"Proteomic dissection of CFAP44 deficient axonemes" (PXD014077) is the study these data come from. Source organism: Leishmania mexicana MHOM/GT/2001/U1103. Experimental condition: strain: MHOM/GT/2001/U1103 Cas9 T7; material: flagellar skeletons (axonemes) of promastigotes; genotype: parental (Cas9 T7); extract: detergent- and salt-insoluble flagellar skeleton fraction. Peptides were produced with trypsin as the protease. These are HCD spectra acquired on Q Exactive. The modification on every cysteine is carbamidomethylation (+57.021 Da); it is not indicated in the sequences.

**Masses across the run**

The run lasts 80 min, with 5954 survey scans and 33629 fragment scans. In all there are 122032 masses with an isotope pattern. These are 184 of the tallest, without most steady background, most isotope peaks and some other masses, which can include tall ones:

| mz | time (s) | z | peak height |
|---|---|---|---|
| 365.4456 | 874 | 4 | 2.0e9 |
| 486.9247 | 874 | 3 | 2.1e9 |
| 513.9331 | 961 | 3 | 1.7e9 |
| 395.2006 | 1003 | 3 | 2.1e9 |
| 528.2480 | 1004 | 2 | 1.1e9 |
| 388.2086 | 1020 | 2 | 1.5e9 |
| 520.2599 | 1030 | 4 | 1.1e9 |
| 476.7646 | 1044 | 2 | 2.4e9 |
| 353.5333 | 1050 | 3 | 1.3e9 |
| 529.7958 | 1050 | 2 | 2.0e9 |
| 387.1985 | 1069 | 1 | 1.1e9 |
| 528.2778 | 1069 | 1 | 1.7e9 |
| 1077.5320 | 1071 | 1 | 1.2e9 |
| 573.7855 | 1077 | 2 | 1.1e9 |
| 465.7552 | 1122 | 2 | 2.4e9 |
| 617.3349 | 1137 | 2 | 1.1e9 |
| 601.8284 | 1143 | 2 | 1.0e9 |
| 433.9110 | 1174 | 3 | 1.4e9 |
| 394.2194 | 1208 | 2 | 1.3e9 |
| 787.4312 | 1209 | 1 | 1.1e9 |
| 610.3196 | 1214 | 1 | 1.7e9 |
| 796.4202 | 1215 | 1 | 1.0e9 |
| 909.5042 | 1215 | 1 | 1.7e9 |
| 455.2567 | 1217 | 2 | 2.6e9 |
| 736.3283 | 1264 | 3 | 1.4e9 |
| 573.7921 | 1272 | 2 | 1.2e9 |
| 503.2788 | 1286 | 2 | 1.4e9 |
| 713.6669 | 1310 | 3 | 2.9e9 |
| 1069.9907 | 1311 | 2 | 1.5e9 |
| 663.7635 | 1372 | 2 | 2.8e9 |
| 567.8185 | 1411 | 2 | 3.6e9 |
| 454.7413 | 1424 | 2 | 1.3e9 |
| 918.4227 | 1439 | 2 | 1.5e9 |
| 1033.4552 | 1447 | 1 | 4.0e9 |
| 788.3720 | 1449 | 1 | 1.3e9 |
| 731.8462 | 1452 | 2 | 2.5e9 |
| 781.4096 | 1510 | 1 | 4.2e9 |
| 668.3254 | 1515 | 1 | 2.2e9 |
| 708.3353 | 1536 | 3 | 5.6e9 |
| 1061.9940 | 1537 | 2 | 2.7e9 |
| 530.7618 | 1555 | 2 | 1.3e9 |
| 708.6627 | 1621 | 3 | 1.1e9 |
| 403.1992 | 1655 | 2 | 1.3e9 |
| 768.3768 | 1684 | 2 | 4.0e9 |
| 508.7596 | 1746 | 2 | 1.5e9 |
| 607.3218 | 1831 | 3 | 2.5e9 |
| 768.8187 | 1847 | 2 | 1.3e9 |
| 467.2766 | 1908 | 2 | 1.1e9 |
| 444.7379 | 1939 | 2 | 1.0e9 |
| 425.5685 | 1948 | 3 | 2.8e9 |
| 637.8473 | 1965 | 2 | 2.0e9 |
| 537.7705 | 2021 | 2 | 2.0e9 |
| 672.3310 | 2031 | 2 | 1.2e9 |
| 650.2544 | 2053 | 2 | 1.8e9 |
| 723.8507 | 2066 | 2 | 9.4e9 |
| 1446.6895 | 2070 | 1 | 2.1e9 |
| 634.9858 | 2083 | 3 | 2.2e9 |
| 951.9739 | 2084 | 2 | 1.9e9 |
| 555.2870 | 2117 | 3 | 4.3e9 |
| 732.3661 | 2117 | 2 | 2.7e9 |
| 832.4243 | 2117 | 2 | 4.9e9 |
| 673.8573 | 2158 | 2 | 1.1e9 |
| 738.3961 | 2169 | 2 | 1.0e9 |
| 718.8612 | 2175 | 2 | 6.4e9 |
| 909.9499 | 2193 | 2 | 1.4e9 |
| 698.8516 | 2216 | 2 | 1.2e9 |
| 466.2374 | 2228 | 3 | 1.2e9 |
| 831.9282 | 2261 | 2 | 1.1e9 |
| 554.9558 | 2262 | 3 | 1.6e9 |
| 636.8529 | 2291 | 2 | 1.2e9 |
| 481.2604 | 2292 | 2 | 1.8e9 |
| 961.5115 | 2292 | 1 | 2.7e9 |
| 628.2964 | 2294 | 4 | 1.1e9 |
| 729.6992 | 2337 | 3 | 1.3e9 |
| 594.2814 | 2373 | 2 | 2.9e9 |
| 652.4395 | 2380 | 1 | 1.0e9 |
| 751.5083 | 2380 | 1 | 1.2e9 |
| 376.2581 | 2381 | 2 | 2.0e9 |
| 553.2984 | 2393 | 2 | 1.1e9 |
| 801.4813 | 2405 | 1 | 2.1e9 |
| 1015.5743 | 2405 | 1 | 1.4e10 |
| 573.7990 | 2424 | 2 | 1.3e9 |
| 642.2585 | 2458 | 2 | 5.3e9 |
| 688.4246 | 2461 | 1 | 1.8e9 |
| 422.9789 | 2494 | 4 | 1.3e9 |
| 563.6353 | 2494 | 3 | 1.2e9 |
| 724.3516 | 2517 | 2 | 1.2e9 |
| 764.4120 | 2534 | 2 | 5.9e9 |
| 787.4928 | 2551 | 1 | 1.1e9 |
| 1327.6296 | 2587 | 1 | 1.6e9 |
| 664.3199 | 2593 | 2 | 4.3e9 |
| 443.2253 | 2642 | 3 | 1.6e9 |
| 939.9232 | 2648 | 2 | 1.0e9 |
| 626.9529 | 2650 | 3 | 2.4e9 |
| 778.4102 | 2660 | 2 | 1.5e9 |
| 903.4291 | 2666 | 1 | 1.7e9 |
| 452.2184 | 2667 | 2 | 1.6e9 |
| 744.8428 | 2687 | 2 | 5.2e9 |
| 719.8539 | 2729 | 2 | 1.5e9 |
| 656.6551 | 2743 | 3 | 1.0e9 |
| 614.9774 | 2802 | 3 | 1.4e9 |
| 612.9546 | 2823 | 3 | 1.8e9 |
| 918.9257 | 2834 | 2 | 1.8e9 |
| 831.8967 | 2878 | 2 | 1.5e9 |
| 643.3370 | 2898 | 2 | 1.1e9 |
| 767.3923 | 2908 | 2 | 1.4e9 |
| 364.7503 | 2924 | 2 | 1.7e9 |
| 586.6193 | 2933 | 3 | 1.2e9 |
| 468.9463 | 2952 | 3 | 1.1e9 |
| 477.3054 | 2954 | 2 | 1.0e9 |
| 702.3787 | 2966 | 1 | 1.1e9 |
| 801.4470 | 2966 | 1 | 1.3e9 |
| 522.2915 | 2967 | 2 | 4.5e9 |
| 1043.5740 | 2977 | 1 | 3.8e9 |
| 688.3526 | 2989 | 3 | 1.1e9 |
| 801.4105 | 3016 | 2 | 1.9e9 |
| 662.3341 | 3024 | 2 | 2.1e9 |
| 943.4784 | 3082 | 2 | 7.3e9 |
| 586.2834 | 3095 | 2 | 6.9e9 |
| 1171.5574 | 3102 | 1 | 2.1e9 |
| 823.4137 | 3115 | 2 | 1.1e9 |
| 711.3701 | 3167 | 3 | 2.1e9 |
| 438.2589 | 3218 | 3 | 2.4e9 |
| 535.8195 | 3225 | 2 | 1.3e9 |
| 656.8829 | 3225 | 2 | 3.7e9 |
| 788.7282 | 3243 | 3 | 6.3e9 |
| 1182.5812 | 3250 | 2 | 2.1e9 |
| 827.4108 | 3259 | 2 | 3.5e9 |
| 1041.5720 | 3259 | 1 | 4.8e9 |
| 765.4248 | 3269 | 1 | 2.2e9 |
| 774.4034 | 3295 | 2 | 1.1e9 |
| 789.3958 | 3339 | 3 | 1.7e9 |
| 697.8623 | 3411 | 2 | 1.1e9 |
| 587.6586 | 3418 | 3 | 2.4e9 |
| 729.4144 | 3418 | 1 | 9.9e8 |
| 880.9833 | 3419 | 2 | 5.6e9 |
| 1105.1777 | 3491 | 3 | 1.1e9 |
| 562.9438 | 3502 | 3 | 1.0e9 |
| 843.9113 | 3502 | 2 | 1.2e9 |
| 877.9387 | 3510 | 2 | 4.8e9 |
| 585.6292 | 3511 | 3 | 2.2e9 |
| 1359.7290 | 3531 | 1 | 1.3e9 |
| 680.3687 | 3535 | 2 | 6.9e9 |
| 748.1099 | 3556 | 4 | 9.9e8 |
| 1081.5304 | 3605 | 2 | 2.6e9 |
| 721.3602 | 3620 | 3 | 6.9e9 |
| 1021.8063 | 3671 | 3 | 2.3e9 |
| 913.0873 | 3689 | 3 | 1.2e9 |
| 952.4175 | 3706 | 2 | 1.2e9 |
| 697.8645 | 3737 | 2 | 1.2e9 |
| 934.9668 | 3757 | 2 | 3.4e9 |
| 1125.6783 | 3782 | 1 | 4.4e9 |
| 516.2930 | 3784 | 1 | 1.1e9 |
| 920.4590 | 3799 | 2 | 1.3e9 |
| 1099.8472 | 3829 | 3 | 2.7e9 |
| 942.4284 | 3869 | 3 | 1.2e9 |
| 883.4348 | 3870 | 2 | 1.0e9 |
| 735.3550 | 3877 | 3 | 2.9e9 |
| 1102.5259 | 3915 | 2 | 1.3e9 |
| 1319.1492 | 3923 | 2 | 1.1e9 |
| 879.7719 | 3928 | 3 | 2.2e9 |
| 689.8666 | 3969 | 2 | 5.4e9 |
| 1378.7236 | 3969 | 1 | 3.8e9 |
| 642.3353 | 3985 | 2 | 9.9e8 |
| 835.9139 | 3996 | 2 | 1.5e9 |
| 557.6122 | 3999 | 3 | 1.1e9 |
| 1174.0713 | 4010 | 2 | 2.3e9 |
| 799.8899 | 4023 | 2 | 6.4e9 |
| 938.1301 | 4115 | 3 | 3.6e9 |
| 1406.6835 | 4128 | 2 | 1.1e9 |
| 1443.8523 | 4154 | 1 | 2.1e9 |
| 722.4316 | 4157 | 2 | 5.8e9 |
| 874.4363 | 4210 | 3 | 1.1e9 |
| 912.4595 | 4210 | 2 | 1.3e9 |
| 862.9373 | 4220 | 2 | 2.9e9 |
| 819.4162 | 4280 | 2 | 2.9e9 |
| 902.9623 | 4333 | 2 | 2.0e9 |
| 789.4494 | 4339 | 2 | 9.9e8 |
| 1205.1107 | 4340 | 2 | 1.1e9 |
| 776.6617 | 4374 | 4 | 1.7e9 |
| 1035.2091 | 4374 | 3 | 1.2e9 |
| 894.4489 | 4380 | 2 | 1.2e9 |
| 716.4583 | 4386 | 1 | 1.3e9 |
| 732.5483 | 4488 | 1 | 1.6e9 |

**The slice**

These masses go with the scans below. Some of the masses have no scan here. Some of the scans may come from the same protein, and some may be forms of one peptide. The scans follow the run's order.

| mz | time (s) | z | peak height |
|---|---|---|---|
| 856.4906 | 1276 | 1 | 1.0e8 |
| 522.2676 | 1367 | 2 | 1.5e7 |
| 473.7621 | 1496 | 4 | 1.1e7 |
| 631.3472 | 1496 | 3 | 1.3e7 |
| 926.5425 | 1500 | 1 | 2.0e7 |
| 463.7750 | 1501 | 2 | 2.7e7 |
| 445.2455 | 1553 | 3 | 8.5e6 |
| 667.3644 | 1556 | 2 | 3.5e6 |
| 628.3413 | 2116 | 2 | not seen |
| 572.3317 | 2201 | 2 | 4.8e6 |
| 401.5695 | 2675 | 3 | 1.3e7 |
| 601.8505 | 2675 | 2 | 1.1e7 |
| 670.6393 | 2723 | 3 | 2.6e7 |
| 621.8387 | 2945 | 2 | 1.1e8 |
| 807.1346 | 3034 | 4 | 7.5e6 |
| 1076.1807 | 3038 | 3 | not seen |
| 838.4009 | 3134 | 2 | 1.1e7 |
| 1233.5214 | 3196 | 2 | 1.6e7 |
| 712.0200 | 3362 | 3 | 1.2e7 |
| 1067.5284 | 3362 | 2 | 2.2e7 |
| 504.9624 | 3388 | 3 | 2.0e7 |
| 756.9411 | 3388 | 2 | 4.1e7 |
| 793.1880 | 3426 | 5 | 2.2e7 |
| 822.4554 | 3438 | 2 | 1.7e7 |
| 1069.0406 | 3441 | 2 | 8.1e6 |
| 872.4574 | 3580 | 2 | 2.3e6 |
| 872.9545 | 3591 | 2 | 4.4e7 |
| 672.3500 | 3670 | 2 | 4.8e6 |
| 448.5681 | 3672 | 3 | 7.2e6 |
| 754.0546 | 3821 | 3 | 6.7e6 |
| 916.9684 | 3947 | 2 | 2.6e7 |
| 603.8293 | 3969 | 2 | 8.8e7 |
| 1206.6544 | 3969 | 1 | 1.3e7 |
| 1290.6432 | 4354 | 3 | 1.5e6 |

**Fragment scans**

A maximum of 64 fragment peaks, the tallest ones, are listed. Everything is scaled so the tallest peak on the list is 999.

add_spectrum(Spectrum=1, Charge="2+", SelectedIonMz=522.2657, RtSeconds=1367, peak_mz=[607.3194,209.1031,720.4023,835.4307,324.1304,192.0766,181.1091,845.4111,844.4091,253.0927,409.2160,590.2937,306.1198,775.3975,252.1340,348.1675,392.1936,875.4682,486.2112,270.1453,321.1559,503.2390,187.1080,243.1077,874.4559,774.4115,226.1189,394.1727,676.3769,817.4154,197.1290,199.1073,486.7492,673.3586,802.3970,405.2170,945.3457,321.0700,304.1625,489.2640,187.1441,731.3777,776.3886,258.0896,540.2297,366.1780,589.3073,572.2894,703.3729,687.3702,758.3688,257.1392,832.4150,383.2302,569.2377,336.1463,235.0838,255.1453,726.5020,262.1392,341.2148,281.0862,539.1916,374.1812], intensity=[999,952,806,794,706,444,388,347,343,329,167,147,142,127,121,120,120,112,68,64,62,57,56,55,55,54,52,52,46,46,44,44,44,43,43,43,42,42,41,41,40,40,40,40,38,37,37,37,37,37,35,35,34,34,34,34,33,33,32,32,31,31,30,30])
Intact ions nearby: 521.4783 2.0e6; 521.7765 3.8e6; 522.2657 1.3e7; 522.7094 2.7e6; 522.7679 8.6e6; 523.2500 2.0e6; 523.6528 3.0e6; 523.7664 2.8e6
Assigned peaks: 409.22 y(3), 607.32 y(5), 304.16 y(5)^2+, 720.40 y(6), 835.43 y(7), 486.75 y(8)^2+, 209.10 b(2), 324.13 b(3), 321.16 y(2)-NH3, 392.19 y(3)-NH3, 589.31 y(5)-H2O, 590.29 y(5)-NH3, 703.37 y(6)-NH3, 817.42 y(7)-H2O, 306.12 b(3)-H2O, 181.11 a(2), 199.11 PT internal, 252.13 PTA-H2O internal, 253.09 HD internal, 270.15 PTA internal, 366.18 HDL internal, 383.23 LPTA internal
What it could be:
  AHDLPTAYR | secure

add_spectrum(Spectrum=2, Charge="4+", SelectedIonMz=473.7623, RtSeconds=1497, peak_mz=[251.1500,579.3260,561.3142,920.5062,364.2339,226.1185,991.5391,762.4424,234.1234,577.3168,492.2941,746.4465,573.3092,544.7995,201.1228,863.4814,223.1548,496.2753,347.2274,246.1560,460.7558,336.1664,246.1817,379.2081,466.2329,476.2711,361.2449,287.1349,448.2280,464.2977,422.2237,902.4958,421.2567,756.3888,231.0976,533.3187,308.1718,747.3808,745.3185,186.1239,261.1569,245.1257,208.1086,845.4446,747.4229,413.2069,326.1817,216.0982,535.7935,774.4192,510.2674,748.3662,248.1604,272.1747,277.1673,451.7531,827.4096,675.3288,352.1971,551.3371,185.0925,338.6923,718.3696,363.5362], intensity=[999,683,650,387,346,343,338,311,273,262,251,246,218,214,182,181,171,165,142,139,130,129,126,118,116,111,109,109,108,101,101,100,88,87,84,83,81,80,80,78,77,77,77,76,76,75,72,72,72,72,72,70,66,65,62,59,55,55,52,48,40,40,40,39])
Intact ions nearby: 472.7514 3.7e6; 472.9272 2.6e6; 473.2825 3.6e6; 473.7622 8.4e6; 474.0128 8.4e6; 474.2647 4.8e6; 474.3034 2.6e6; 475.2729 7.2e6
Assigned peaks: 246.18 y(2), 347.23 y(3), 476.27 y(4), 577.32 y(5), 762.44 y(7), 863.48 y(8), 920.51 y(9), 460.76 y(9)^2+, 991.54 y(10), 496.28 y(10)^2+, 544.80 y(11)^2+, 363.54 y(11)^3+, 573.31 y(12)^2+, 510.27 y(17)^3+, 251.15 b(2), 364.23 b(3), 421.26 b(4), 492.29 b(5), 579.33 b(6), 338.69 b(7)^2+, 747.42 b(8), 902.50 y(9)-H2O, 451.75 y(9)-H2O^2+, 535.79 y(11)-H2O^2+, 756.39 y(17)-NH3^2+, 561.31 b(6)-H2O, 223.15 a(2), 464.30 a(5), 185.09 SP internal, 186.12 GK internal, 201.12 TV internal, 216.10 GAS internal, 226.12 PAG internal, 231.10 TE internal, 287.13 AGTG internal, 308.17 HLG internal, 379.21 HLGA internal
What it could be:
  LHLGASPAGPAGTGKTETVK | secure

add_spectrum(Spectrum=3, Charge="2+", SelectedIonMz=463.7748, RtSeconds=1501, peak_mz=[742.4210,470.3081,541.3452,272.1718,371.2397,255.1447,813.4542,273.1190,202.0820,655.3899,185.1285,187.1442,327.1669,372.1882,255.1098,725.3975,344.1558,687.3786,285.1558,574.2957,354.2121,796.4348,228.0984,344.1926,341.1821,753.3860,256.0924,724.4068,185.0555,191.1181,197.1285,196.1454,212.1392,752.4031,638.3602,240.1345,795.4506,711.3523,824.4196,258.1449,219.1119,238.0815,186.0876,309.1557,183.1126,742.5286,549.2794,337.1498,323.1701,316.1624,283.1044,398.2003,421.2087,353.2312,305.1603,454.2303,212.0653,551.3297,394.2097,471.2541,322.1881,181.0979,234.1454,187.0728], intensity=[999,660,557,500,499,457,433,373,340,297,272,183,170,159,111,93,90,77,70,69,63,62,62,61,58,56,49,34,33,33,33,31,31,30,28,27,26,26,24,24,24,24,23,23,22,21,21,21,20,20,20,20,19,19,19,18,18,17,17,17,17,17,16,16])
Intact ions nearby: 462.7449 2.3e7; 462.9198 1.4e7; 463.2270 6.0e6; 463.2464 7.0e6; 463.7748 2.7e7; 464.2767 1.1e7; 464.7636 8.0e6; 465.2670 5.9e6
Assigned peaks: 272.17 y(2), 371.24 y(3), 470.31 y(4), 541.35 y(5), 742.42 y(7), 813.45 y(8), 185.13 b(2), 255.14 y(2)-NH3, 353.23 y(3)-H2O, 354.21 y(3)-NH3, 724.41 y(7)-H2O, 725.40 y(7)-NH3, 795.45 y(8)-H2O, 796.43 y(8)-NH3, 186.09 NA internal, 197.13 VP internal, 202.08 SN internal, 255.11 ASN-H2O internal, 273.12 ASN internal, 285.16 NAV internal, 344.16 ASNA internal, 372.19 SNAV internal
What it could be:
  LASNAVVPR | secure

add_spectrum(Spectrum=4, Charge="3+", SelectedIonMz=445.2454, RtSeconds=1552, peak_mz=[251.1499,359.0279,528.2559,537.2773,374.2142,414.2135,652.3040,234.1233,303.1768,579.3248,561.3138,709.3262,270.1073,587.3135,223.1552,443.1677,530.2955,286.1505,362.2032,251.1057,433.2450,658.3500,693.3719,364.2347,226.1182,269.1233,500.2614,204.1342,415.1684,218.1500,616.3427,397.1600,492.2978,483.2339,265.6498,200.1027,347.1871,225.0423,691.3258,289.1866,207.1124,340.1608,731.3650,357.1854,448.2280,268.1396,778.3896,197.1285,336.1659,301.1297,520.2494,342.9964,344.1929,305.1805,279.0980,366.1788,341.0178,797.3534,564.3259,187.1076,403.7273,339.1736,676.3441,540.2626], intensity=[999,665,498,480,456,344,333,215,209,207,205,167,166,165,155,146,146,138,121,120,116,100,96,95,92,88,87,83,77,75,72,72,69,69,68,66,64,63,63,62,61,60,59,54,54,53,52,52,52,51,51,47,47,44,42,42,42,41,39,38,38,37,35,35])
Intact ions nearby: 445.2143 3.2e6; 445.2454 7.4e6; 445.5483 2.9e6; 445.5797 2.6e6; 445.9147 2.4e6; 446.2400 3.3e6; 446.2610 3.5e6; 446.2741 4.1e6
Against scan 2, this peptide measures about 558.31 Da lighter. Recurring here: that scan's b(2), b(3), b(5) and b(6). Shifted by that mass, divided by the ion's charge: that scan's y(7) to 204.13 (y(2) here), y(8) to 305.18 (y(3) here), y(9) to 362.20 (y(4) here), y(10) to 433.25 (y(5) here), y(11)^2+ to 265.65 (y(6)^2+ here).
Assigned peaks: 204.13 y(2), 305.18 y(3), 362.20 y(4), 433.25 y(5), 530.30 y(6), 265.65 y(6)^2+, 587.31 y(7), 658.35 y(8), 251.15 b(2), 364.23 b(3), 492.30 b(5), 579.32 b(6), 374.21 b(8)^2+, 187.11 y(2)-NH3, 344.19 y(4)-H2O, 561.31 b(6)-H2O, 223.16 a(2), 226.12 PAG internal
What it could be:
  LHLGASPAGPAGTGK | secure
Probable second peptide in the scan: LHYNPGDYAQR, 3+, precursor 445.21. Ions: 303.18 y(2), 414.21 b(3), 528.26 b(4), 537.28 y(4), 652.30 y(5), 709.33 y(6), 797.35 b(7)

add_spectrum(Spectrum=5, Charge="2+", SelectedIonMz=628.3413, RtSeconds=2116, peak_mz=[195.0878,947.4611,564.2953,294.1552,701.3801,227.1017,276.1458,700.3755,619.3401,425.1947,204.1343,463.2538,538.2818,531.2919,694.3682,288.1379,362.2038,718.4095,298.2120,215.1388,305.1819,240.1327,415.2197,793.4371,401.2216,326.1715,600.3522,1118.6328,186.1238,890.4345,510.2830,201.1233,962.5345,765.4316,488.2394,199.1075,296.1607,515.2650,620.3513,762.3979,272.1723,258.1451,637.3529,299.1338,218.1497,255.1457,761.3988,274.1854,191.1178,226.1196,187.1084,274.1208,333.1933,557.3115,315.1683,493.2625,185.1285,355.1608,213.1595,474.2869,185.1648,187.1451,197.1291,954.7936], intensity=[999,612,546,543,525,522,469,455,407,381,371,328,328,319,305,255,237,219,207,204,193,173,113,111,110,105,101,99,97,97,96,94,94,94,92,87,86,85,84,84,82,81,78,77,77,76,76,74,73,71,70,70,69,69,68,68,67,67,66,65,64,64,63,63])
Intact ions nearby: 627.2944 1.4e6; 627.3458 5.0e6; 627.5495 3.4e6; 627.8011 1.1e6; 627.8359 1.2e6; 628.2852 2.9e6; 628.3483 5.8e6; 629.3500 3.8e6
Assigned peaks: 204.13 y(2), 305.18 y(3), 362.20 y(4), 463.25 y(5), 619.34 y(7), 718.41 y(8), 962.53 y(10), 1118.63 y(12), 195.09 b(2), 294.16 b(3), 425.19 b(4), 538.28 b(5), 637.35 b(6), 694.37 b(7), 793.44 b(8), 186.12 y(2)-H2O, 187.11 y(2)-NH3, 701.38 y(8)-NH3, 276.15 b(3)-H2O, 510.28 a(5), 185.16 LV-CO internal, 201.12 VT internal, 213.16 LV internal, 240.13 GVT-H2O internal, 258.15 GVT internal, 288.14 GVM internal, 315.17 GVTG internal, 401.22 GVML internal
What it could be:
  HGVMLVGVTGTGK | probable

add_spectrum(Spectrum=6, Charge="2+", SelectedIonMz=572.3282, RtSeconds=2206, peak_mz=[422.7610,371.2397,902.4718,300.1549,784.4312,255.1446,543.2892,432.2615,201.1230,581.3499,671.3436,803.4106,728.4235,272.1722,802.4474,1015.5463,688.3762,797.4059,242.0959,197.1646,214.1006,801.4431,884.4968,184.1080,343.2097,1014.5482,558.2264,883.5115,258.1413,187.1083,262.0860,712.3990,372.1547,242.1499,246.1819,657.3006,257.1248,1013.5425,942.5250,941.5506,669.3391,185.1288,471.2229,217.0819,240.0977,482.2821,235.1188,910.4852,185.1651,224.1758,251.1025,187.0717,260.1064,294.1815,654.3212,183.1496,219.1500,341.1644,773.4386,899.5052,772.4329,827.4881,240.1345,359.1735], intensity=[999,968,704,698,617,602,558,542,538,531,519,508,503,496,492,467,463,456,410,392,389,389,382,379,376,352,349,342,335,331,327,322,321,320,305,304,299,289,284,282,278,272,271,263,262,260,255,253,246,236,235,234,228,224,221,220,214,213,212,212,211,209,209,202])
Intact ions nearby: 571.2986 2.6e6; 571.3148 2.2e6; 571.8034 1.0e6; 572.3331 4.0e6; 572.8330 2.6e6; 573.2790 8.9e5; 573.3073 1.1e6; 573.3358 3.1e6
Assigned peaks: 246.18 y(2), 432.26 y(3), 688.38 y(6), 803.41 y(7), 902.47 y(8), 1015.55 y(9), 712.40 b(7), 543.29 y(4)-NH3, 671.34 y(6)-NH3, 224.18 b(2)-H2O
What it could be:
  KLVDAGQWVK | secure

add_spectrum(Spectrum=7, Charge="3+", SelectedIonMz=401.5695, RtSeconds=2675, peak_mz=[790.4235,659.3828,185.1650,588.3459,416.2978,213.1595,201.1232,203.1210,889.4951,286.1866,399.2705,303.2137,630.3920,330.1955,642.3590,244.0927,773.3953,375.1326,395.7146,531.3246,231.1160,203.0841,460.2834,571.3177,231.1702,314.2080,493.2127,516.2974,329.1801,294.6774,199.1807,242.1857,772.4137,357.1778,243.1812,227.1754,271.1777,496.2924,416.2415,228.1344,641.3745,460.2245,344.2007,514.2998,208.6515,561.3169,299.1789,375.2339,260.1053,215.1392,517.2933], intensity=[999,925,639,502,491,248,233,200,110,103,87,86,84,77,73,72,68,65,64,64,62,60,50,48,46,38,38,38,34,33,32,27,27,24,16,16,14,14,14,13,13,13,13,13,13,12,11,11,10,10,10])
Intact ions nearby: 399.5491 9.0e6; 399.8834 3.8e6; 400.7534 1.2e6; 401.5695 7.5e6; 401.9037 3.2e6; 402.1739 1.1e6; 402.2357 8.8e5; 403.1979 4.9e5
Assigned peaks: 303.21 y(2), 416.30 y(3), 208.65 y(3)^2+, 531.32 y(4), 588.35 y(5), 294.68 y(5)^2+, 659.38 y(6), 330.20 y(6)^2+, 790.42 y(7), 395.71 y(7)^2+, 889.50 y(8), 201.12 b(2), 314.21 b(3), 286.19 y(2)-NH3, 399.27 y(3)-NH3, 514.30 y(4)-NH3, 571.32 y(5)-NH3, 641.37 y(6)-H2O, 642.36 y(6)-NH3, 772.41 y(7)-H2O, 773.40 y(7)-NH3, 185.17 LV-CO internal, 199.18 IL-CO internal, 203.08 MA internal, 203.12 VM-CO internal, 213.16 LV internal, 227.18 IL internal, 231.12 VM internal, 242.19 LK internal, 244.09 AGD internal, 260.11 MAG internal, 344.20 LVM internal, 357.18 AGDL internal, 375.13 MAGD internal
What it could be:
  SILVMAGDLKR | secure

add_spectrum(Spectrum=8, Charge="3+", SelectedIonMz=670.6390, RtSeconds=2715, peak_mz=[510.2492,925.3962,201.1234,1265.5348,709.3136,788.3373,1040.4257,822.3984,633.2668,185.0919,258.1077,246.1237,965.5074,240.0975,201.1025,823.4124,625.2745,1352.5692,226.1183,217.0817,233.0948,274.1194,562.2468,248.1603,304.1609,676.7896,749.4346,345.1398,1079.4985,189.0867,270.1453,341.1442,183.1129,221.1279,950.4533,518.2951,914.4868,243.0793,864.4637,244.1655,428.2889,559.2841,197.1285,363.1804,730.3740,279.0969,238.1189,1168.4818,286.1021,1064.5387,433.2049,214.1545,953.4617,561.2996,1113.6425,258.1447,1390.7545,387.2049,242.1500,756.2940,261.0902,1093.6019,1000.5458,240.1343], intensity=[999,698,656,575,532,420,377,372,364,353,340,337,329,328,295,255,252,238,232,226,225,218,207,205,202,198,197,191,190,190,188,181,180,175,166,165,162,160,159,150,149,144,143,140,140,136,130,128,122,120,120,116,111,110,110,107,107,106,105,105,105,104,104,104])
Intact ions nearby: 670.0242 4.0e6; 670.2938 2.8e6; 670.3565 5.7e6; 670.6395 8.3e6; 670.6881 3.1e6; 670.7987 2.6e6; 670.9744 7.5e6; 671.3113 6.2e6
Assigned peaks: 363.18 y(3), 510.25 y(4), 625.27 y(5), 788.34 y(6), 925.40 y(7), 1040.43 y(8), 1168.48 y(9), 1265.53 y(10), 633.27 y(10)^2+, 1352.57 y(11), 676.79 y(11)^2+, 201.12 b(2), 183.11 b(2)-H2O, 270.15 b(3)-H2O, 953.46 b(9)-NH3, 341.14 PQD internal, 345.14 SEQ internal, 756.29 PQDHYD internal
What it could be:
  LSSEQLSPQDHYDFGMR | secure

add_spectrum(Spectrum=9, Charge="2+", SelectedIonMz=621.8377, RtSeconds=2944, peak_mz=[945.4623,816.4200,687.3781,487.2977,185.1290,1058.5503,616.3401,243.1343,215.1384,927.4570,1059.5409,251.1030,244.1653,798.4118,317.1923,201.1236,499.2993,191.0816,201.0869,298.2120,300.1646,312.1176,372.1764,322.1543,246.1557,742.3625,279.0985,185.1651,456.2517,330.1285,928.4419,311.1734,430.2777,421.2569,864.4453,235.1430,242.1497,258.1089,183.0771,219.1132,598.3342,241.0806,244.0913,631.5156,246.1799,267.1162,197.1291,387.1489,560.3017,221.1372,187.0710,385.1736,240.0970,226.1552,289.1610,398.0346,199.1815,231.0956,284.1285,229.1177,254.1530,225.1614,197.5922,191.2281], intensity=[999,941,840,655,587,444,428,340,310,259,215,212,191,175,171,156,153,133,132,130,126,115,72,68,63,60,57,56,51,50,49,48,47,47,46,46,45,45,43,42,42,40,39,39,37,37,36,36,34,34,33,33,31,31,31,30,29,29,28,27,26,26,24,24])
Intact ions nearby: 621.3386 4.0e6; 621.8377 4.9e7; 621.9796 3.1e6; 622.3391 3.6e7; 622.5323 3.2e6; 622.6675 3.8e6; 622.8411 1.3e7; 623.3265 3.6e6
Assigned peaks: 246.16 y(2), 317.19 y(3), 430.28 y(4), 487.30 y(5), 616.34 y(6), 687.38 y(7), 816.42 y(8), 945.46 y(9), 1058.55 y(10), 185.13 b(2), 298.21 b(3), 300.16 y(3)-NH3, 598.33 y(6)-H2O, 798.41 y(8)-H2O, 927.46 y(9)-H2O, 928.44 y(9)-NH3, 183.08 EA-H2O internal, 187.07 EG internal, 201.09 EA internal, 215.14 LE-CO internal, 240.10 AEG-H2O internal, 242.15 GIA internal, 243.13 LE internal, 258.11 AEG internal, 312.12 EEA-H2O internal, 330.13 EEA internal, 372.18 LEE internal, 387.15 EAEG internal
What it could be:
  ALLEEAEGIAAR | secure

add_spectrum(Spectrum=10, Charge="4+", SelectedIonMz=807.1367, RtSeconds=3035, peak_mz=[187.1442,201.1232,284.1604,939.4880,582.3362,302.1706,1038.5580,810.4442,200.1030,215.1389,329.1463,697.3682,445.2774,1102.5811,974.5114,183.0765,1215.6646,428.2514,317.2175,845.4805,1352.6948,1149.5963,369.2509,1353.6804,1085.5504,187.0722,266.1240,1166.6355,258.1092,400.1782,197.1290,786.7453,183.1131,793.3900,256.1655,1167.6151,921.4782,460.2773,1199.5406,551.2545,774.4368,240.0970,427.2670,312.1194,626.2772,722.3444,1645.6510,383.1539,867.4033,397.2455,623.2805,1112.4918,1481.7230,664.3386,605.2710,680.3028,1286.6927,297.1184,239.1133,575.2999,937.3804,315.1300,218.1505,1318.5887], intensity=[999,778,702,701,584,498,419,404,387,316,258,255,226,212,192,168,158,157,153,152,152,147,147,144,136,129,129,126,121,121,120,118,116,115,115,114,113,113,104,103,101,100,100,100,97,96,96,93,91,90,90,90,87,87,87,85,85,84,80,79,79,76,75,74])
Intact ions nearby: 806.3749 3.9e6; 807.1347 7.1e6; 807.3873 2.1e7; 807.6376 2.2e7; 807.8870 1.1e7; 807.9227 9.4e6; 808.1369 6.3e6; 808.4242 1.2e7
Assigned peaks: 317.22 y(3), 445.28 y(4), 582.34 y(5), 697.37 y(6), 810.44 y(7), 939.49 y(8), 1038.56 y(9), 1481.72 y(13), 201.12 b(2), 302.17 b(3), 427.27 y(4)-H2O, 428.25 y(4)-NH3, 921.48 y(8)-H2O, 1149.60 y(10)-NH3, 575.30 y(10)-NH3^2+, 1318.59 y(23)-NH3^2+, 183.11 b(2)-H2O, 284.16 b(3)-H2O, 397.25 b(4)-H2O, 1199.54 b(22)-H2O^2+, 187.07 EG internal, 187.14 LT-CO internal, 197.13 LT-H2O internal, 200.10 AQ internal, 215.14 LT internal, 239.11 TH internal, 240.10 EQ-H2O internal, 258.11 EQ internal, 266.12 HQ internal, 297.12 GEQ-H2O internal, 315.13 GEQ internal
What it could be:
  SLTLSAQNDITHMNSMEGEQVELDHQGIK | probable

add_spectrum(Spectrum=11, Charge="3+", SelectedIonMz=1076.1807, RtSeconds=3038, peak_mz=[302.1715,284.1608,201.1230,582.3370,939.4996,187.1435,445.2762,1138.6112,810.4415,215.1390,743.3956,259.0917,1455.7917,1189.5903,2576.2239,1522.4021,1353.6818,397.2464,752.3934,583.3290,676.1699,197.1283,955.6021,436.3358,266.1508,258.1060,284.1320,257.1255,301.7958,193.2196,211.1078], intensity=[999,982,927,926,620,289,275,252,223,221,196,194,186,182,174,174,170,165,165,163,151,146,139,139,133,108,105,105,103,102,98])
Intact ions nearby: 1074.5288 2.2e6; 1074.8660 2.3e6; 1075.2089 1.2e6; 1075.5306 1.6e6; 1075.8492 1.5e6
Assigned peaks: 445.28 y(4), 582.34 y(5), 810.44 y(7), 939.50 y(8), 201.12 b(2), 302.17 b(3), 284.16 b(3)-H2O, 397.25 b(4)-H2O, 187.14 LT-CO internal, 197.13 LT-H2O internal, 215.14 LT internal, 258.11 EQ internal
What it could be:
  SLTLSAQNDITHMNSMEGEQVELDHQGIK with an M+1 precursor | uncertain

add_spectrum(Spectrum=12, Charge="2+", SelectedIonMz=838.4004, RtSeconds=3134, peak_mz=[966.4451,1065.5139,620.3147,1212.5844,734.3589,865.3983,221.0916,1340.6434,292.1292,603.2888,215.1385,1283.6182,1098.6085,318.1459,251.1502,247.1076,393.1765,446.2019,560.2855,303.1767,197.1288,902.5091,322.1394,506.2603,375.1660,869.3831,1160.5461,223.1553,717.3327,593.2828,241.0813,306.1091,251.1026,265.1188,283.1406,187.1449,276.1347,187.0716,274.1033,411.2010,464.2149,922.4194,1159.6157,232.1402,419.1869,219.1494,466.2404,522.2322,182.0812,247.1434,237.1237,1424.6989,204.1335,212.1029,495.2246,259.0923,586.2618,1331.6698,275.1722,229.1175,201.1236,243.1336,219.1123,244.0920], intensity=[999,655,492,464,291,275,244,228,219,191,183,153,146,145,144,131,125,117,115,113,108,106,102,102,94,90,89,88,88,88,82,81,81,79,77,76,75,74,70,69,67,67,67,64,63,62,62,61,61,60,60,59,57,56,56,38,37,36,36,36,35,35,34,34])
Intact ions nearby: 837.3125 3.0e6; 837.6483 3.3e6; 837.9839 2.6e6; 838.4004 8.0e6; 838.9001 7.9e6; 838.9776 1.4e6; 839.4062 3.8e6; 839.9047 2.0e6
Assigned peaks: 232.14 y(2), 303.18 y(3), 466.24 y(4), 620.31 y(6), 734.36 y(7), 865.40 y(8), 966.45 y(9), 1065.51 y(10), 1212.58 y(11), 1283.62 y(12), 1340.64 y(13), 393.18 b(4), 464.21 b(5), 603.29 y(6)-NH3, 717.33 y(7)-NH3, 318.15 b(3)-H2O, 375.17 b(4)-H2O, 446.20 b(5)-H2O, 201.12 VT internal, 212.10 NP internal, 219.11 AF internal, 219.15 FV-CO internal, 221.09 YG internal, 237.12 TY-CO internal, 247.11 TY-H2O internal, 247.14 FV internal, 265.12 TY internal, 276.13 GAF internal, 292.13 YGA internal, 322.14 TYG internal
What it could be:
  ATYGAFVTMNPGYAGR | secure

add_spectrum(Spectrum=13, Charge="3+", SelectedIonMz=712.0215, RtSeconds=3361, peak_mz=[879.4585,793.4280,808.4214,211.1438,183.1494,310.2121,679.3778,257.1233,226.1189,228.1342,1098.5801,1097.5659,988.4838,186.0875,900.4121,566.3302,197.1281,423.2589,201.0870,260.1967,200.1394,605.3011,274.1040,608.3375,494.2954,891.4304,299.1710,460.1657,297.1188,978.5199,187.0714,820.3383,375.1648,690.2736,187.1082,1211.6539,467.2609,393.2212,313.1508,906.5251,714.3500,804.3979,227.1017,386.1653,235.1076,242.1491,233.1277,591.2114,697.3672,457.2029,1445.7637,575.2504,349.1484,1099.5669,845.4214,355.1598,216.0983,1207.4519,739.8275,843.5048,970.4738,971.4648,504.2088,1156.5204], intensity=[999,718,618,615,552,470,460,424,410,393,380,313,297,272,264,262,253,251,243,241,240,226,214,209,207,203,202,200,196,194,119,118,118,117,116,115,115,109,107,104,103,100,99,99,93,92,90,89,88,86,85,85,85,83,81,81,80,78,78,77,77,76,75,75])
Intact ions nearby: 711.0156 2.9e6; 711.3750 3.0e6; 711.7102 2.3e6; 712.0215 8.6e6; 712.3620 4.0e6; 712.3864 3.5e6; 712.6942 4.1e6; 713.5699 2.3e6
Assigned peaks: 260.20 y(2), 423.26 y(3), 494.30 y(4), 608.34 y(5), 679.38 y(6), 808.42 y(7), 879.46 y(8), 978.52 y(9), 257.12 b(3), 467.26 b(5), 566.33 b(6), 697.37 b(7), 970.47 b(10), 1156.52 b(12), 274.10 SGE internal, 310.21 PIV internal, 349.15 NAY internal, 386.17 AEAN internal
What it could be:
  AGQPIVMSGEADVAEANAYIK | secure

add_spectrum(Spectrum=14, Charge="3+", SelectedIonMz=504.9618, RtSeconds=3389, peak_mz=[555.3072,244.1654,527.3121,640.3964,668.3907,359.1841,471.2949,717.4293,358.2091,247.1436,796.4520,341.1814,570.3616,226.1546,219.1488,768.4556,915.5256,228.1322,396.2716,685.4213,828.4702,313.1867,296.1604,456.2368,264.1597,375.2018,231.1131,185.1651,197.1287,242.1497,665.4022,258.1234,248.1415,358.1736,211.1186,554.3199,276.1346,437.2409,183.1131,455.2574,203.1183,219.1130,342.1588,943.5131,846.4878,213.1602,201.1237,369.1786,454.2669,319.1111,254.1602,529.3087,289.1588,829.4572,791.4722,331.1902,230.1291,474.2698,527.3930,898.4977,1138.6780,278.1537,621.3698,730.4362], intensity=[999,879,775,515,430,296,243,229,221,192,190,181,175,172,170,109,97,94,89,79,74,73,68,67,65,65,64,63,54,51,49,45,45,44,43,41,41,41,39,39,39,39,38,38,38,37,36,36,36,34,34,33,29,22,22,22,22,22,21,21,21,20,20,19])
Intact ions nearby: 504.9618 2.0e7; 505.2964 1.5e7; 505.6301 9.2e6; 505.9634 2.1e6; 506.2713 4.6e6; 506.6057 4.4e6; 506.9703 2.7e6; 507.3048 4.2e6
Assigned peaks: 244.17 y(2), 358.21 y(3), 471.29 y(4), 570.36 y(5), 717.43 y(6), 359.18 b(3), 456.24 b(4), 555.31 b(5), 278.15 b(5)^2+, 668.39 b(6), 796.45 b(7), 943.51 b(8), 226.15 y(2)-H2O, 454.27 y(4)-NH3, 828.47 y(7)-NH3, 341.18 b(3)-H2O, 342.16 b(3)-NH3, 331.19 a(3), 527.31 a(5), 640.40 a(6), 768.46 a(7), 915.53 a(8), 185.17 VI-CO internal, 197.13 PV internal, 213.16 VI internal, 219.15 FV-CO internal, 228.13 LN internal, 242.15 IQ internal, 247.14 FV internal, 248.14 QF-CO internal, 254.16 RP internal, 276.13 QF internal, 375.20 QFV internal, 474.27 FVLN internal
What it could be:
  MARPVIQFVLNPK | secure

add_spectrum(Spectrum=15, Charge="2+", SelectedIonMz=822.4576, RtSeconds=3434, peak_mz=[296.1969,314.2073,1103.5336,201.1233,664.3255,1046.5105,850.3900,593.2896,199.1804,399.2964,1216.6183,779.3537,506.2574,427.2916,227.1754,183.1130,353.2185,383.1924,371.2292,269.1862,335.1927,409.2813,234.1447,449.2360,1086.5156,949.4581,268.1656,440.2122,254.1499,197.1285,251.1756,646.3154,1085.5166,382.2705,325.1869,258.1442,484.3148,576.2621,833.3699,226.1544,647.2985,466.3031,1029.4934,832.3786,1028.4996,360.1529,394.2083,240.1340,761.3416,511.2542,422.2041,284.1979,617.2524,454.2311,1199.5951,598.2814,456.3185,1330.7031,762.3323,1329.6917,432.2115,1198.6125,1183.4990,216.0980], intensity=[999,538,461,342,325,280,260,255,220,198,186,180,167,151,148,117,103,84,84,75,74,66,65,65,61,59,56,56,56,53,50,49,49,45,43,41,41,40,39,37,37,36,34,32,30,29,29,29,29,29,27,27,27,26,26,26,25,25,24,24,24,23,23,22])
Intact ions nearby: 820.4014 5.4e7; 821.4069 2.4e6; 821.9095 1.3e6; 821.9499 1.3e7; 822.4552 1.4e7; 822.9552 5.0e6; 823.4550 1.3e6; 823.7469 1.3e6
Assigned peaks: 234.14 y(2), 335.19 y(3), 449.24 y(4), 506.26 y(5), 593.29 y(6), 664.33 y(7), 779.35 y(8), 850.39 y(9), 949.46 y(10), 1046.51 y(11), 1103.53 y(12), 1216.62 y(13), 1329.69 y(14), 201.12 b(2), 314.21 b(3), 427.29 b(4), 432.21 y(4)-NH3, 576.26 y(6)-NH3, 646.32 y(7)-H2O, 647.30 y(7)-NH3, 761.34 y(8)-H2O, 762.33 y(8)-NH3, 832.38 y(9)-H2O, 833.37 y(9)-NH3, 1028.50 y(11)-H2O, 1029.49 y(11)-NH3, 1085.52 y(12)-H2O, 1086.52 y(12)-NH3, 1198.61 y(13)-H2O, 1199.60 y(13)-NH3, 183.11 b(2)-H2O, 296.20 b(3)-H2O, 409.28 b(4)-H2O, 399.30 a(4), 197.13 PV internal, 199.18 LI-CO internal, 216.10 NT internal, 227.18 LI internal, 254.15 GPV internal, 268.17 IGP internal, 284.20 IIG internal, 325.19 GPVA internal, 360.15 SGNT internal, 383.19 PVAD internal, 454.23 PVADA internal, 1330.70 y(14) M+1
What it could be:
  ISLIIGPVADASGNTSK with an M+1 precursor | secure

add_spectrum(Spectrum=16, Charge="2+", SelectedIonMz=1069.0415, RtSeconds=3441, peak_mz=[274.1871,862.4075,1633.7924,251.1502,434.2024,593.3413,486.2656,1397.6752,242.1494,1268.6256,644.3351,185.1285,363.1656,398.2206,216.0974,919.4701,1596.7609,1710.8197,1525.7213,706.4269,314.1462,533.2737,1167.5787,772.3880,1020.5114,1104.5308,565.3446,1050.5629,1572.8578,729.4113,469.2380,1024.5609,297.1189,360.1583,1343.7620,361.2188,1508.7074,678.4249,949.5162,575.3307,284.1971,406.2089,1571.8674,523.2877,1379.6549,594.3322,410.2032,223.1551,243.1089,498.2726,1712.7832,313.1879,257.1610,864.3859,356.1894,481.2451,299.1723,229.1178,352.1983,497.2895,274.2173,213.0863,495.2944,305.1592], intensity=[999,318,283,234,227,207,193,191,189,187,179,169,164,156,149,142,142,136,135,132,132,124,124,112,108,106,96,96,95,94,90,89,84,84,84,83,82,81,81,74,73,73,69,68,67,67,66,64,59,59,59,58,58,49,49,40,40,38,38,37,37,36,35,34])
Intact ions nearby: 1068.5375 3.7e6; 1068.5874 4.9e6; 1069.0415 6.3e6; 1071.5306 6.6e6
Assigned peaks: 274.19 y(2), 486.27 y(4), 644.34 y(6), 772.39 y(7), 919.47 y(8), 1020.51 y(9), 1167.58 y(10), 1268.63 y(11), 1397.68 y(12), 1525.72 y(13), 1596.76 y(14), 1710.82 y(15), 185.13 b(2), 257.16 y(2)-NH3, 469.24 y(4)-NH3, 1379.65 y(12)-H2O, 1508.71 y(13)-NH3, 523.29 b(5)-NH3, 593.34 b(6)-H2O, 594.33 b(6)-NH3, 1633.79 b(15)-NH3, 213.09 PD internal, 242.15 LQ internal, 243.11 QN internal, 313.19 ALQ internal, 314.15 QNA internal, 356.19 LQN internal, 434.20 TFQG internal
What it could be:
  LALQNAQETFTFQGTPDVR with an M+1 precursor | secure

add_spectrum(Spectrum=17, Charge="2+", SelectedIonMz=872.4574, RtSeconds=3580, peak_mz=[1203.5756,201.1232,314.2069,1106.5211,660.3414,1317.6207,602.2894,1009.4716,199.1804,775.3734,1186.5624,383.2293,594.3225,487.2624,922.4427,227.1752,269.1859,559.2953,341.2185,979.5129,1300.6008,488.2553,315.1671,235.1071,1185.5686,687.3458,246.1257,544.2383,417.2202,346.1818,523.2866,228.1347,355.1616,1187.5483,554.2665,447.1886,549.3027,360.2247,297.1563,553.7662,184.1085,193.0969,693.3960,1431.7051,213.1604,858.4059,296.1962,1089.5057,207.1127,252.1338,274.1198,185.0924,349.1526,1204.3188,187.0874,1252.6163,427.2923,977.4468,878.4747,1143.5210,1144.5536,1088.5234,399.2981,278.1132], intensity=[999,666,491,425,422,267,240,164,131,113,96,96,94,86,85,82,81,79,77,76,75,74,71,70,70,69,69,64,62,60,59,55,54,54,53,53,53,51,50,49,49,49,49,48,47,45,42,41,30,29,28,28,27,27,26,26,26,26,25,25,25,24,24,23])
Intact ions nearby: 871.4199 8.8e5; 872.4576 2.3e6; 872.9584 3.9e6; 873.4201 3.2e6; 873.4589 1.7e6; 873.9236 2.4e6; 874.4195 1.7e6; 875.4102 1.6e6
Assigned peaks: 346.18 y(4), 417.22 y(5), 488.26 y(6), 559.30 y(7), 660.34 y(8), 775.37 y(9), 922.44 y(10), 1009.47 y(11), 1106.52 y(12), 553.77 y(12)^2+, 1203.58 y(13), 602.29 y(13)^2+, 1317.62 y(14), 201.12 b(2), 314.21 b(3), 427.29 b(4), 1088.52 y(12)-H2O, 1089.51 y(12)-NH3, 1185.57 y(13)-H2O, 1186.56 y(13)-NH3, 1300.60 y(14)-NH3, 296.20 b(3)-H2O, 399.30 a(4), 185.09 PS internal, 199.18 LL-CO internal, 207.11 SF-CO internal, 227.18 LL internal, 228.13 IN internal, 235.11 SF internal, 315.17 TAAA internal, 341.22 LIN internal, 447.19 PSFD internal, 544.24 PPSFD internal, 554.27 y(12)^2+ M+1
What it could be:
  SLLINPPSFDTAAAGGGR | secure

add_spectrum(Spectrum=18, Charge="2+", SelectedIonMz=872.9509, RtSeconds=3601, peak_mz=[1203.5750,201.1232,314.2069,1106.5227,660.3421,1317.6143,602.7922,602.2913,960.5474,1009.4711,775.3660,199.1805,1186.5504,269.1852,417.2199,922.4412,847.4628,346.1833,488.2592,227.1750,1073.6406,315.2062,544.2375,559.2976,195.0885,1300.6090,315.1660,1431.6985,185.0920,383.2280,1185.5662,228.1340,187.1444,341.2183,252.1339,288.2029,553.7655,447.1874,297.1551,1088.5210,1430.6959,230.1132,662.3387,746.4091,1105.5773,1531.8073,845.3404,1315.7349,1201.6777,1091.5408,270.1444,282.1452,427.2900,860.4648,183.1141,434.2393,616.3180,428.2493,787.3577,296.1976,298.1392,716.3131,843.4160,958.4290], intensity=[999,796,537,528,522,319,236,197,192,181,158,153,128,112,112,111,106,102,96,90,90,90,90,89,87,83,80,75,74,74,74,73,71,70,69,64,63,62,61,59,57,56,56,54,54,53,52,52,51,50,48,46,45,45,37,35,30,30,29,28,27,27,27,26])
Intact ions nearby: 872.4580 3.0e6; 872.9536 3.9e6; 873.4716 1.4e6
Assigned peaks: 346.18 y(4), 417.22 y(5), 488.26 y(6), 559.30 y(7), 660.34 y(8), 775.37 y(9), 922.44 y(10), 1009.47 y(11), 1106.52 y(12), 553.77 y(12)^2+, 1203.58 y(13), 602.29 y(13)^2+, 1317.61 y(14), 1430.70 y(15), 201.12 b(2), 314.21 b(3), 427.29 b(4), 1088.52 y(12)-H2O, 1185.57 y(13)-H2O, 1186.55 y(13)-NH3, 183.11 b(2)-H2O, 296.20 b(3)-H2O, 185.09 PS internal, 199.18 LL-CO internal, 227.18 LL internal, 228.13 IN internal, 282.15 PPS internal, 315.17 TAAA internal, 341.22 LIN internal, 447.19 PSFD internal, 544.24 PPSFD internal, 602.79 y(13)^2+ M+1, 1431.70 y(15) M+1
What it could be:
  SLLINPPSFDTAAAGGGR with an M+1 precursor | probable

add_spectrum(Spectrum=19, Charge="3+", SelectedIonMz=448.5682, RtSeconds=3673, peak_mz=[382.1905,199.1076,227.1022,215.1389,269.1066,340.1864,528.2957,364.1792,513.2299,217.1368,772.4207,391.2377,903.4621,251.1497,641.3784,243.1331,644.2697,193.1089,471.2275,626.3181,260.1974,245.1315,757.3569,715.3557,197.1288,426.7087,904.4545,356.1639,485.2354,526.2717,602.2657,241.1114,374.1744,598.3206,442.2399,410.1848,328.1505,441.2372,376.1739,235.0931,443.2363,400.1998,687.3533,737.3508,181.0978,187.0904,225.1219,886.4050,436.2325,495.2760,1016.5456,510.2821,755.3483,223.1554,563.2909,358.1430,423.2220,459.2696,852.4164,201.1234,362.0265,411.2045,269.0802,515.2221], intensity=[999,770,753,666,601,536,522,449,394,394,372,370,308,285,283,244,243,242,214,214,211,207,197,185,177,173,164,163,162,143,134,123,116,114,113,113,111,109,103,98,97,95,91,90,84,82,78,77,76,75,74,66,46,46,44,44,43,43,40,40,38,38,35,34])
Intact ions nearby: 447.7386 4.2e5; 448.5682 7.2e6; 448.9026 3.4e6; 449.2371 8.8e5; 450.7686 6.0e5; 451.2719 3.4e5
Assigned peaks: 260.20 y(2), 391.24 y(3), 528.30 y(4), 641.38 y(5), 772.42 y(6), 903.46 y(7), 1016.55 y(8), 199.11 b(2), 328.15 b(3), 441.24 b(4), 510.28 y(4)-H2O, 181.10 b(2)-H2O, 423.22 b(4)-H2O, 340.19 PEL internal, 356.16 ELM-H2O internal, 374.17 ELM internal, 376.17 LMM internal, 382.19 MLH internal, 471.23 PELM internal, 495.28 LHML internal, 513.23 MMLH internal, 602.27 PELMM internal, 715.36 PELMML internal
What it could be:
  TPELMMLHMLK | secure

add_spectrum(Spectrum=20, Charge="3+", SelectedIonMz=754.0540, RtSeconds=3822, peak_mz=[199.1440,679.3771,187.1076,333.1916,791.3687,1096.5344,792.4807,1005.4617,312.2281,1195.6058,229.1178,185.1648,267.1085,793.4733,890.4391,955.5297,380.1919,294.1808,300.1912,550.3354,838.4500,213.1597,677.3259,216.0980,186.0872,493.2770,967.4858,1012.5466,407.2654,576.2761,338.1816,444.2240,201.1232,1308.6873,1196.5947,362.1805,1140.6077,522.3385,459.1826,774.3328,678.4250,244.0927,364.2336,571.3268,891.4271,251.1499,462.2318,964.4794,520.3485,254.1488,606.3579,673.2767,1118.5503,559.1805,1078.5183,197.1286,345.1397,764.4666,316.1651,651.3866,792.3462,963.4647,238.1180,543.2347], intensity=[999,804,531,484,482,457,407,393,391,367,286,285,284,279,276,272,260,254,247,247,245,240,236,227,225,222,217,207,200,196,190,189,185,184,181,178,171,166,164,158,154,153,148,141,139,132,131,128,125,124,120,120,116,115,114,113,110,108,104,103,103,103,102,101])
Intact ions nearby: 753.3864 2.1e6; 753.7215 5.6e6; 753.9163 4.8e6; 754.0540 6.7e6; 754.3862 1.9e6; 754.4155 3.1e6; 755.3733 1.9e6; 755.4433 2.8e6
Assigned peaks: 333.19 y(2), 462.23 y(3), 576.28 y(4), 677.33 y(5), 791.37 y(6), 890.44 y(7), 1005.46 y(8), 1118.55 y(9), 187.11 b(2), 300.19 b(3), 550.34 b(5), 679.38 b(6), 955.53 b(8), 1012.55 b(9), 1140.61 b(10), 316.17 y(2)-NH3, 444.22 y(3)-H2O, 774.33 y(6)-NH3, 522.34 a(5), 651.39 a(6), 345.14 TNE internal, 362.18 LHE-H2O internal, 364.23 LLH internal, 380.19 LHE internal, 459.18 NTNE internal, 493.28 LLHE internal
What it could be:
  SVLLHELYGQLDVNTNEWK with an M+2 precursor | secure

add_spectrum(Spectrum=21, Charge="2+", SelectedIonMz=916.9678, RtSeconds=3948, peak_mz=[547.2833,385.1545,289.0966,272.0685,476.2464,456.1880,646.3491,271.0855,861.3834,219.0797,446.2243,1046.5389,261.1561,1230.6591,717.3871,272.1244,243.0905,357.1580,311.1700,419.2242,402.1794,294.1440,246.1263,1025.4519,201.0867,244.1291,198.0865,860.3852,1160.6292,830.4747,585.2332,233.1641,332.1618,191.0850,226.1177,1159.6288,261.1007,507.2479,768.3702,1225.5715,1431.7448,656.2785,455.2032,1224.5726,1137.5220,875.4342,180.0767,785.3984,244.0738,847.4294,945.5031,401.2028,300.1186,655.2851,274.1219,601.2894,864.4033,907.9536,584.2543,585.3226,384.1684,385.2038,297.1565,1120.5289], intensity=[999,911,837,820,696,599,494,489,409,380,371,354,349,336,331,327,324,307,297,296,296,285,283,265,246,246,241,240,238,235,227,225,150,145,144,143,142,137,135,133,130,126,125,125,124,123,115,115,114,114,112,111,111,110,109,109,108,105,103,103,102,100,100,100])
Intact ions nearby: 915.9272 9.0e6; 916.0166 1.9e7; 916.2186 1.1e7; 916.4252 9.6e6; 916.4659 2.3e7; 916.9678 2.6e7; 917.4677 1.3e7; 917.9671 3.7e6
Assigned peaks: 261.16 y(2), 419.22 y(4), 476.25 y(5), 547.28 y(6), 646.35 y(7), 717.39 y(8), 830.47 y(9), 945.50 y(10), 1046.54 y(11), 1159.63 y(12), 1230.66 y(13), 289.10 b(2), 402.18 b(3), 244.13 y(2)-NH3, 271.09 b(2)-H2O, 272.07 b(2)-NH3, 384.17 b(3)-H2O, 385.15 b(3)-NH3, 455.20 b(4)-H2O, 456.19 b(4)-NH3, 584.25 b(5)-H2O, 585.23 b(5)-NH3, 655.29 b(6)-H2O, 656.28 b(6)-NH3, 768.37 b(7)-H2O, 261.10 a(2), 907.95 parent-NH3^2+, 201.09 AE internal, 246.13 CI-CO internal, 272.12 AEA internal, 274.12 CI internal, 401.20 ALTD internal, 1160.63 y(12) M+1
What it could be:
  QCIAEALTDLAVAGSANK with an M+1 precursor | secure

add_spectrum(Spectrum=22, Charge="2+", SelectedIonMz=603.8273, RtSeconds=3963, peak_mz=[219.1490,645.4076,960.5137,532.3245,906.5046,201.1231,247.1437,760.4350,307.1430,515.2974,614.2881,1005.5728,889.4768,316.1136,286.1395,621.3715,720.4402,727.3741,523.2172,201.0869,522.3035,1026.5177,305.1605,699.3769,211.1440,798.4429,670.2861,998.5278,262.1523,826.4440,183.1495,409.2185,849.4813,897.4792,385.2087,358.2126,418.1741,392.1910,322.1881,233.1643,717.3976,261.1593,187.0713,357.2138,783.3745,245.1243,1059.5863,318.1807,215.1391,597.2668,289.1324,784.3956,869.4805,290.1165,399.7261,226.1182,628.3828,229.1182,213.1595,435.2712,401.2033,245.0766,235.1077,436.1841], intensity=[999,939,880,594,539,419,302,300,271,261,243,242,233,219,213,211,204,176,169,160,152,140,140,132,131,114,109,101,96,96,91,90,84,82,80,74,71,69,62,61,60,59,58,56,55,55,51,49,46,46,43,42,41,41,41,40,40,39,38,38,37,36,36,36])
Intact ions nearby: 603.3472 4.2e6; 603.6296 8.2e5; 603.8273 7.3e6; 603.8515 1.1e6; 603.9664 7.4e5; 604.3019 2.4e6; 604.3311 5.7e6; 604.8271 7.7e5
Assigned peaks: 322.19 y(2), 435.27 y(3), 532.32 y(4), 645.41 y(5), 760.44 y(6), 889.48 y(7), 960.51 y(8), 1059.59 y(9), 247.14 b(2), 318.18 b(3), 305.16 y(2)-NH3, 515.30 y(4)-NH3, 628.38 y(5)-NH3, 219.15 a(2), 183.15 IP-CO internal, 201.09 AE internal, 201.12 DI-CO internal, 211.14 IP internal, 229.12 DI internal, 233.16 LF-CO internal, 245.08 ED internal, 261.16 LF internal, 316.11 AED internal, 358.21 PLF internal
What it could be:
  FVAEDIPLFR | secure
Probable second peptide in the scan: LNDRDLVAELFSECK, 3+, precursor 603.63. Ions: 307.14 y(2), 436.18 y(3), 523.22 y(4), 614.29 b(5), 670.29 y(5), 727.37 b(6), 783.37 y(6), 826.44 b(7), 897.48 b(8), 1026.52 b(9)

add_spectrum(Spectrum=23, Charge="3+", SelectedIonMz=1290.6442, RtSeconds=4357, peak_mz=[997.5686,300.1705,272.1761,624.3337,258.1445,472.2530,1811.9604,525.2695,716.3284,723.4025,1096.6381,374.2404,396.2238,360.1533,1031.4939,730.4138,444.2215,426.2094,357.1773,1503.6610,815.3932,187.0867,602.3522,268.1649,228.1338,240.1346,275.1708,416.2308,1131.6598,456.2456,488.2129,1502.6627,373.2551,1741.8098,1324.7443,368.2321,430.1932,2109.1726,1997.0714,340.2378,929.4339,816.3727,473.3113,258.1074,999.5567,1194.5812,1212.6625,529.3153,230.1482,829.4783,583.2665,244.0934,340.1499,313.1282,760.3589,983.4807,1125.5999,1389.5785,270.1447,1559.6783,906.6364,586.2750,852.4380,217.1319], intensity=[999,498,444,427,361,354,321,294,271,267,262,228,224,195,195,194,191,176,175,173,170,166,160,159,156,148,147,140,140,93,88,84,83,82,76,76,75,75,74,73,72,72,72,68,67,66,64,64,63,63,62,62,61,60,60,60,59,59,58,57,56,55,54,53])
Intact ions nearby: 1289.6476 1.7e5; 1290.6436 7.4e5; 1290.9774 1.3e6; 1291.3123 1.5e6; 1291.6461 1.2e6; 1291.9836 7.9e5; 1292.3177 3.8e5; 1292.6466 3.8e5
Assigned peaks: 275.17 y(2), 374.24 y(3), 473.31 y(4), 602.35 y(5), 730.41 y(6), 829.48 y(7), 997.57 y(9), 1096.64 y(10), 1324.74 y(12), 1811.96 y(16), 300.17 b(2), 444.22 b(4), 258.14 y(2)-NH3, 426.21 b(4)-H2O, 272.18 a(2), 416.23 a(4), 228.13 VQ internal, 244.09 DQ internal, 258.11 QE internal, 268.16 VPA internal, 357.18 DQL internal, 360.15 PFD internal, 396.22 PAVQ internal, 456.25 QLDV internal, 488.21 PFDQ internal, 525.27 PAVQE internal, 624.33 PAVQEV internal, 716.33 PFDQLD internal
What it could be:
  LWSGIGDWNTFTEETHALPFDQLDVPAVQEVVQK | probable

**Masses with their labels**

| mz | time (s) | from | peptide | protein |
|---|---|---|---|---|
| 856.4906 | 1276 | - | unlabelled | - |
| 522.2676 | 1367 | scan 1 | AHDLPTAYR | Dynein heavy chain (E9B0B0) |
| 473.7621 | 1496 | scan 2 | LHLGASPAGPAGTGKTETVK | Dynein heavy chain (E9B0B0) |
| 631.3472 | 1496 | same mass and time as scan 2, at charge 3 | LHLGASPAGPAGTGKTETVK | Dynein heavy chain (E9B0B0) |
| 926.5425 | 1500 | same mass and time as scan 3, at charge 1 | LASNAVVPR | Dynein heavy chain (E9B0B0) |
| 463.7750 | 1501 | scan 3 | LASNAVVPR | Dynein heavy chain (E9B0B0) |
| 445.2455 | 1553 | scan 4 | LHLGASPAGPAGTGK | Dynein heavy chain (E9B0B0) |
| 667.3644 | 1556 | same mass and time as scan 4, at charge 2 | LHLGASPAGPAGTGK | Dynein heavy chain (E9B0B0) |
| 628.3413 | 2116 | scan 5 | HGVMLVGVTGTGK | Dynein heavy chain (E9B0B0) |
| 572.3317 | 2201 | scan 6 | KLVDAGQWVK | Dynein heavy chain (E9B0B0) |
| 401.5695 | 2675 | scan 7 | SILVMAGDLKR | Dynein heavy chain (E9B0B0) |
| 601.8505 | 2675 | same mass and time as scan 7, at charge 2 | SILVMAGDLKR | Dynein heavy chain (E9B0B0) |
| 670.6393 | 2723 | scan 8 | LSSEQLSPQDHYDFGMR | Dynein heavy chain (E9B0B0) |
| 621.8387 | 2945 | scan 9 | ALLEEAEGIAAR | Dynein heavy chain (E9B0B0) |
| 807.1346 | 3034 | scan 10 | SLTLSAQNDITHMNSMEGEQVELDHQGIK | Dynein heavy chain (E9B0B0) |
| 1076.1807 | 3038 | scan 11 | SLTLSAQNDITHMNSMEGEQVELDHQGIK with an M+1 precursor (uncertain) | Dynein heavy chain (E9B0B0), if the peptide is right |
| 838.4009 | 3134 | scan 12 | ATYGAFVTMNPGYAGR | Dynein heavy chain (E9B0B0) |
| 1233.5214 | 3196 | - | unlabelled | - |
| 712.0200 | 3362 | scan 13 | AGQPIVMSGEADVAEANAYIK | Dynein heavy chain (E9B0B0) |
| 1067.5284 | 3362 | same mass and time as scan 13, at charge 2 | AGQPIVMSGEADVAEANAYIK | Dynein heavy chain (E9B0B0) |
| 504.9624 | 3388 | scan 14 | MARPVIQFVLNPK | Dynein heavy chain (E9B0B0) |
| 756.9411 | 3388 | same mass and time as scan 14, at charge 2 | MARPVIQFVLNPK | Dynein heavy chain (E9B0B0) |
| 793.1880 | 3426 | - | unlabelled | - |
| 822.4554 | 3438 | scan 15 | ISLIIGPVADASGNTSK with an M+1 precursor | Dynein heavy chain (E9B0B0) |
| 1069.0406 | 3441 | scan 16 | LALQNAQETFTFQGTPDVR with an M+1 precursor | Dynein heavy chain (E9B0B0) |
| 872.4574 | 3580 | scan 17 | SLLINPPSFDTAAAGGGR | Dynein heavy chain (E9B0B0) |
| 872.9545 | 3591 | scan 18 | SLLINPPSFDTAAAGGGR with an M+1 precursor | Dynein heavy chain (E9B0B0) |
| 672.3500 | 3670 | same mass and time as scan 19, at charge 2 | TPELMMLHMLK | Dynein heavy chain (E9B0B0) |
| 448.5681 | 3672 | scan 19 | TPELMMLHMLK | Dynein heavy chain (E9B0B0) |
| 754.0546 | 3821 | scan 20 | SVLLHELYGQLDVNTNEWK with an M+2 precursor | Dynein heavy chain (E9B0B0) |
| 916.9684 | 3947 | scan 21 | QCIAEALTDLAVAGSANK with an M+1 precursor | Dynein heavy chain (E9B0B0) |
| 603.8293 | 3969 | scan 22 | FVAEDIPLFR | Dynein heavy chain (E9B0B0) |
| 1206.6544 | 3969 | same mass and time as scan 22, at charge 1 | FVAEDIPLFR | Dynein heavy chain (E9B0B0) |
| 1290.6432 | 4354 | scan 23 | LWSGIGDWNTFTEETHALPFDQLDVPAVQEVVQK | Dynein heavy chain (E9B0B0) |

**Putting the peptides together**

- Scans 1, 2, 3, 4, 5, 6, 7, 8, 9, 10, 12, 13, 14, 15, 16, 17, 18, 19, 20, 21, 22 and 23: 21 peptides of Dynein heavy chain (LMXM_28_2880, E9B0B0). These scans cover residues 839-871, 905-938, 950-958, 989-1005, 1177-1203, 1254-1264, 1271-1299, 1492-1511, 1574-1592, 1595-1610, 1660-1676, 1680-1690, 1713-1722, 1754-1763, 1776-1788 and 1793-1842 of its 4230 residues. Scan 11 may belong here too.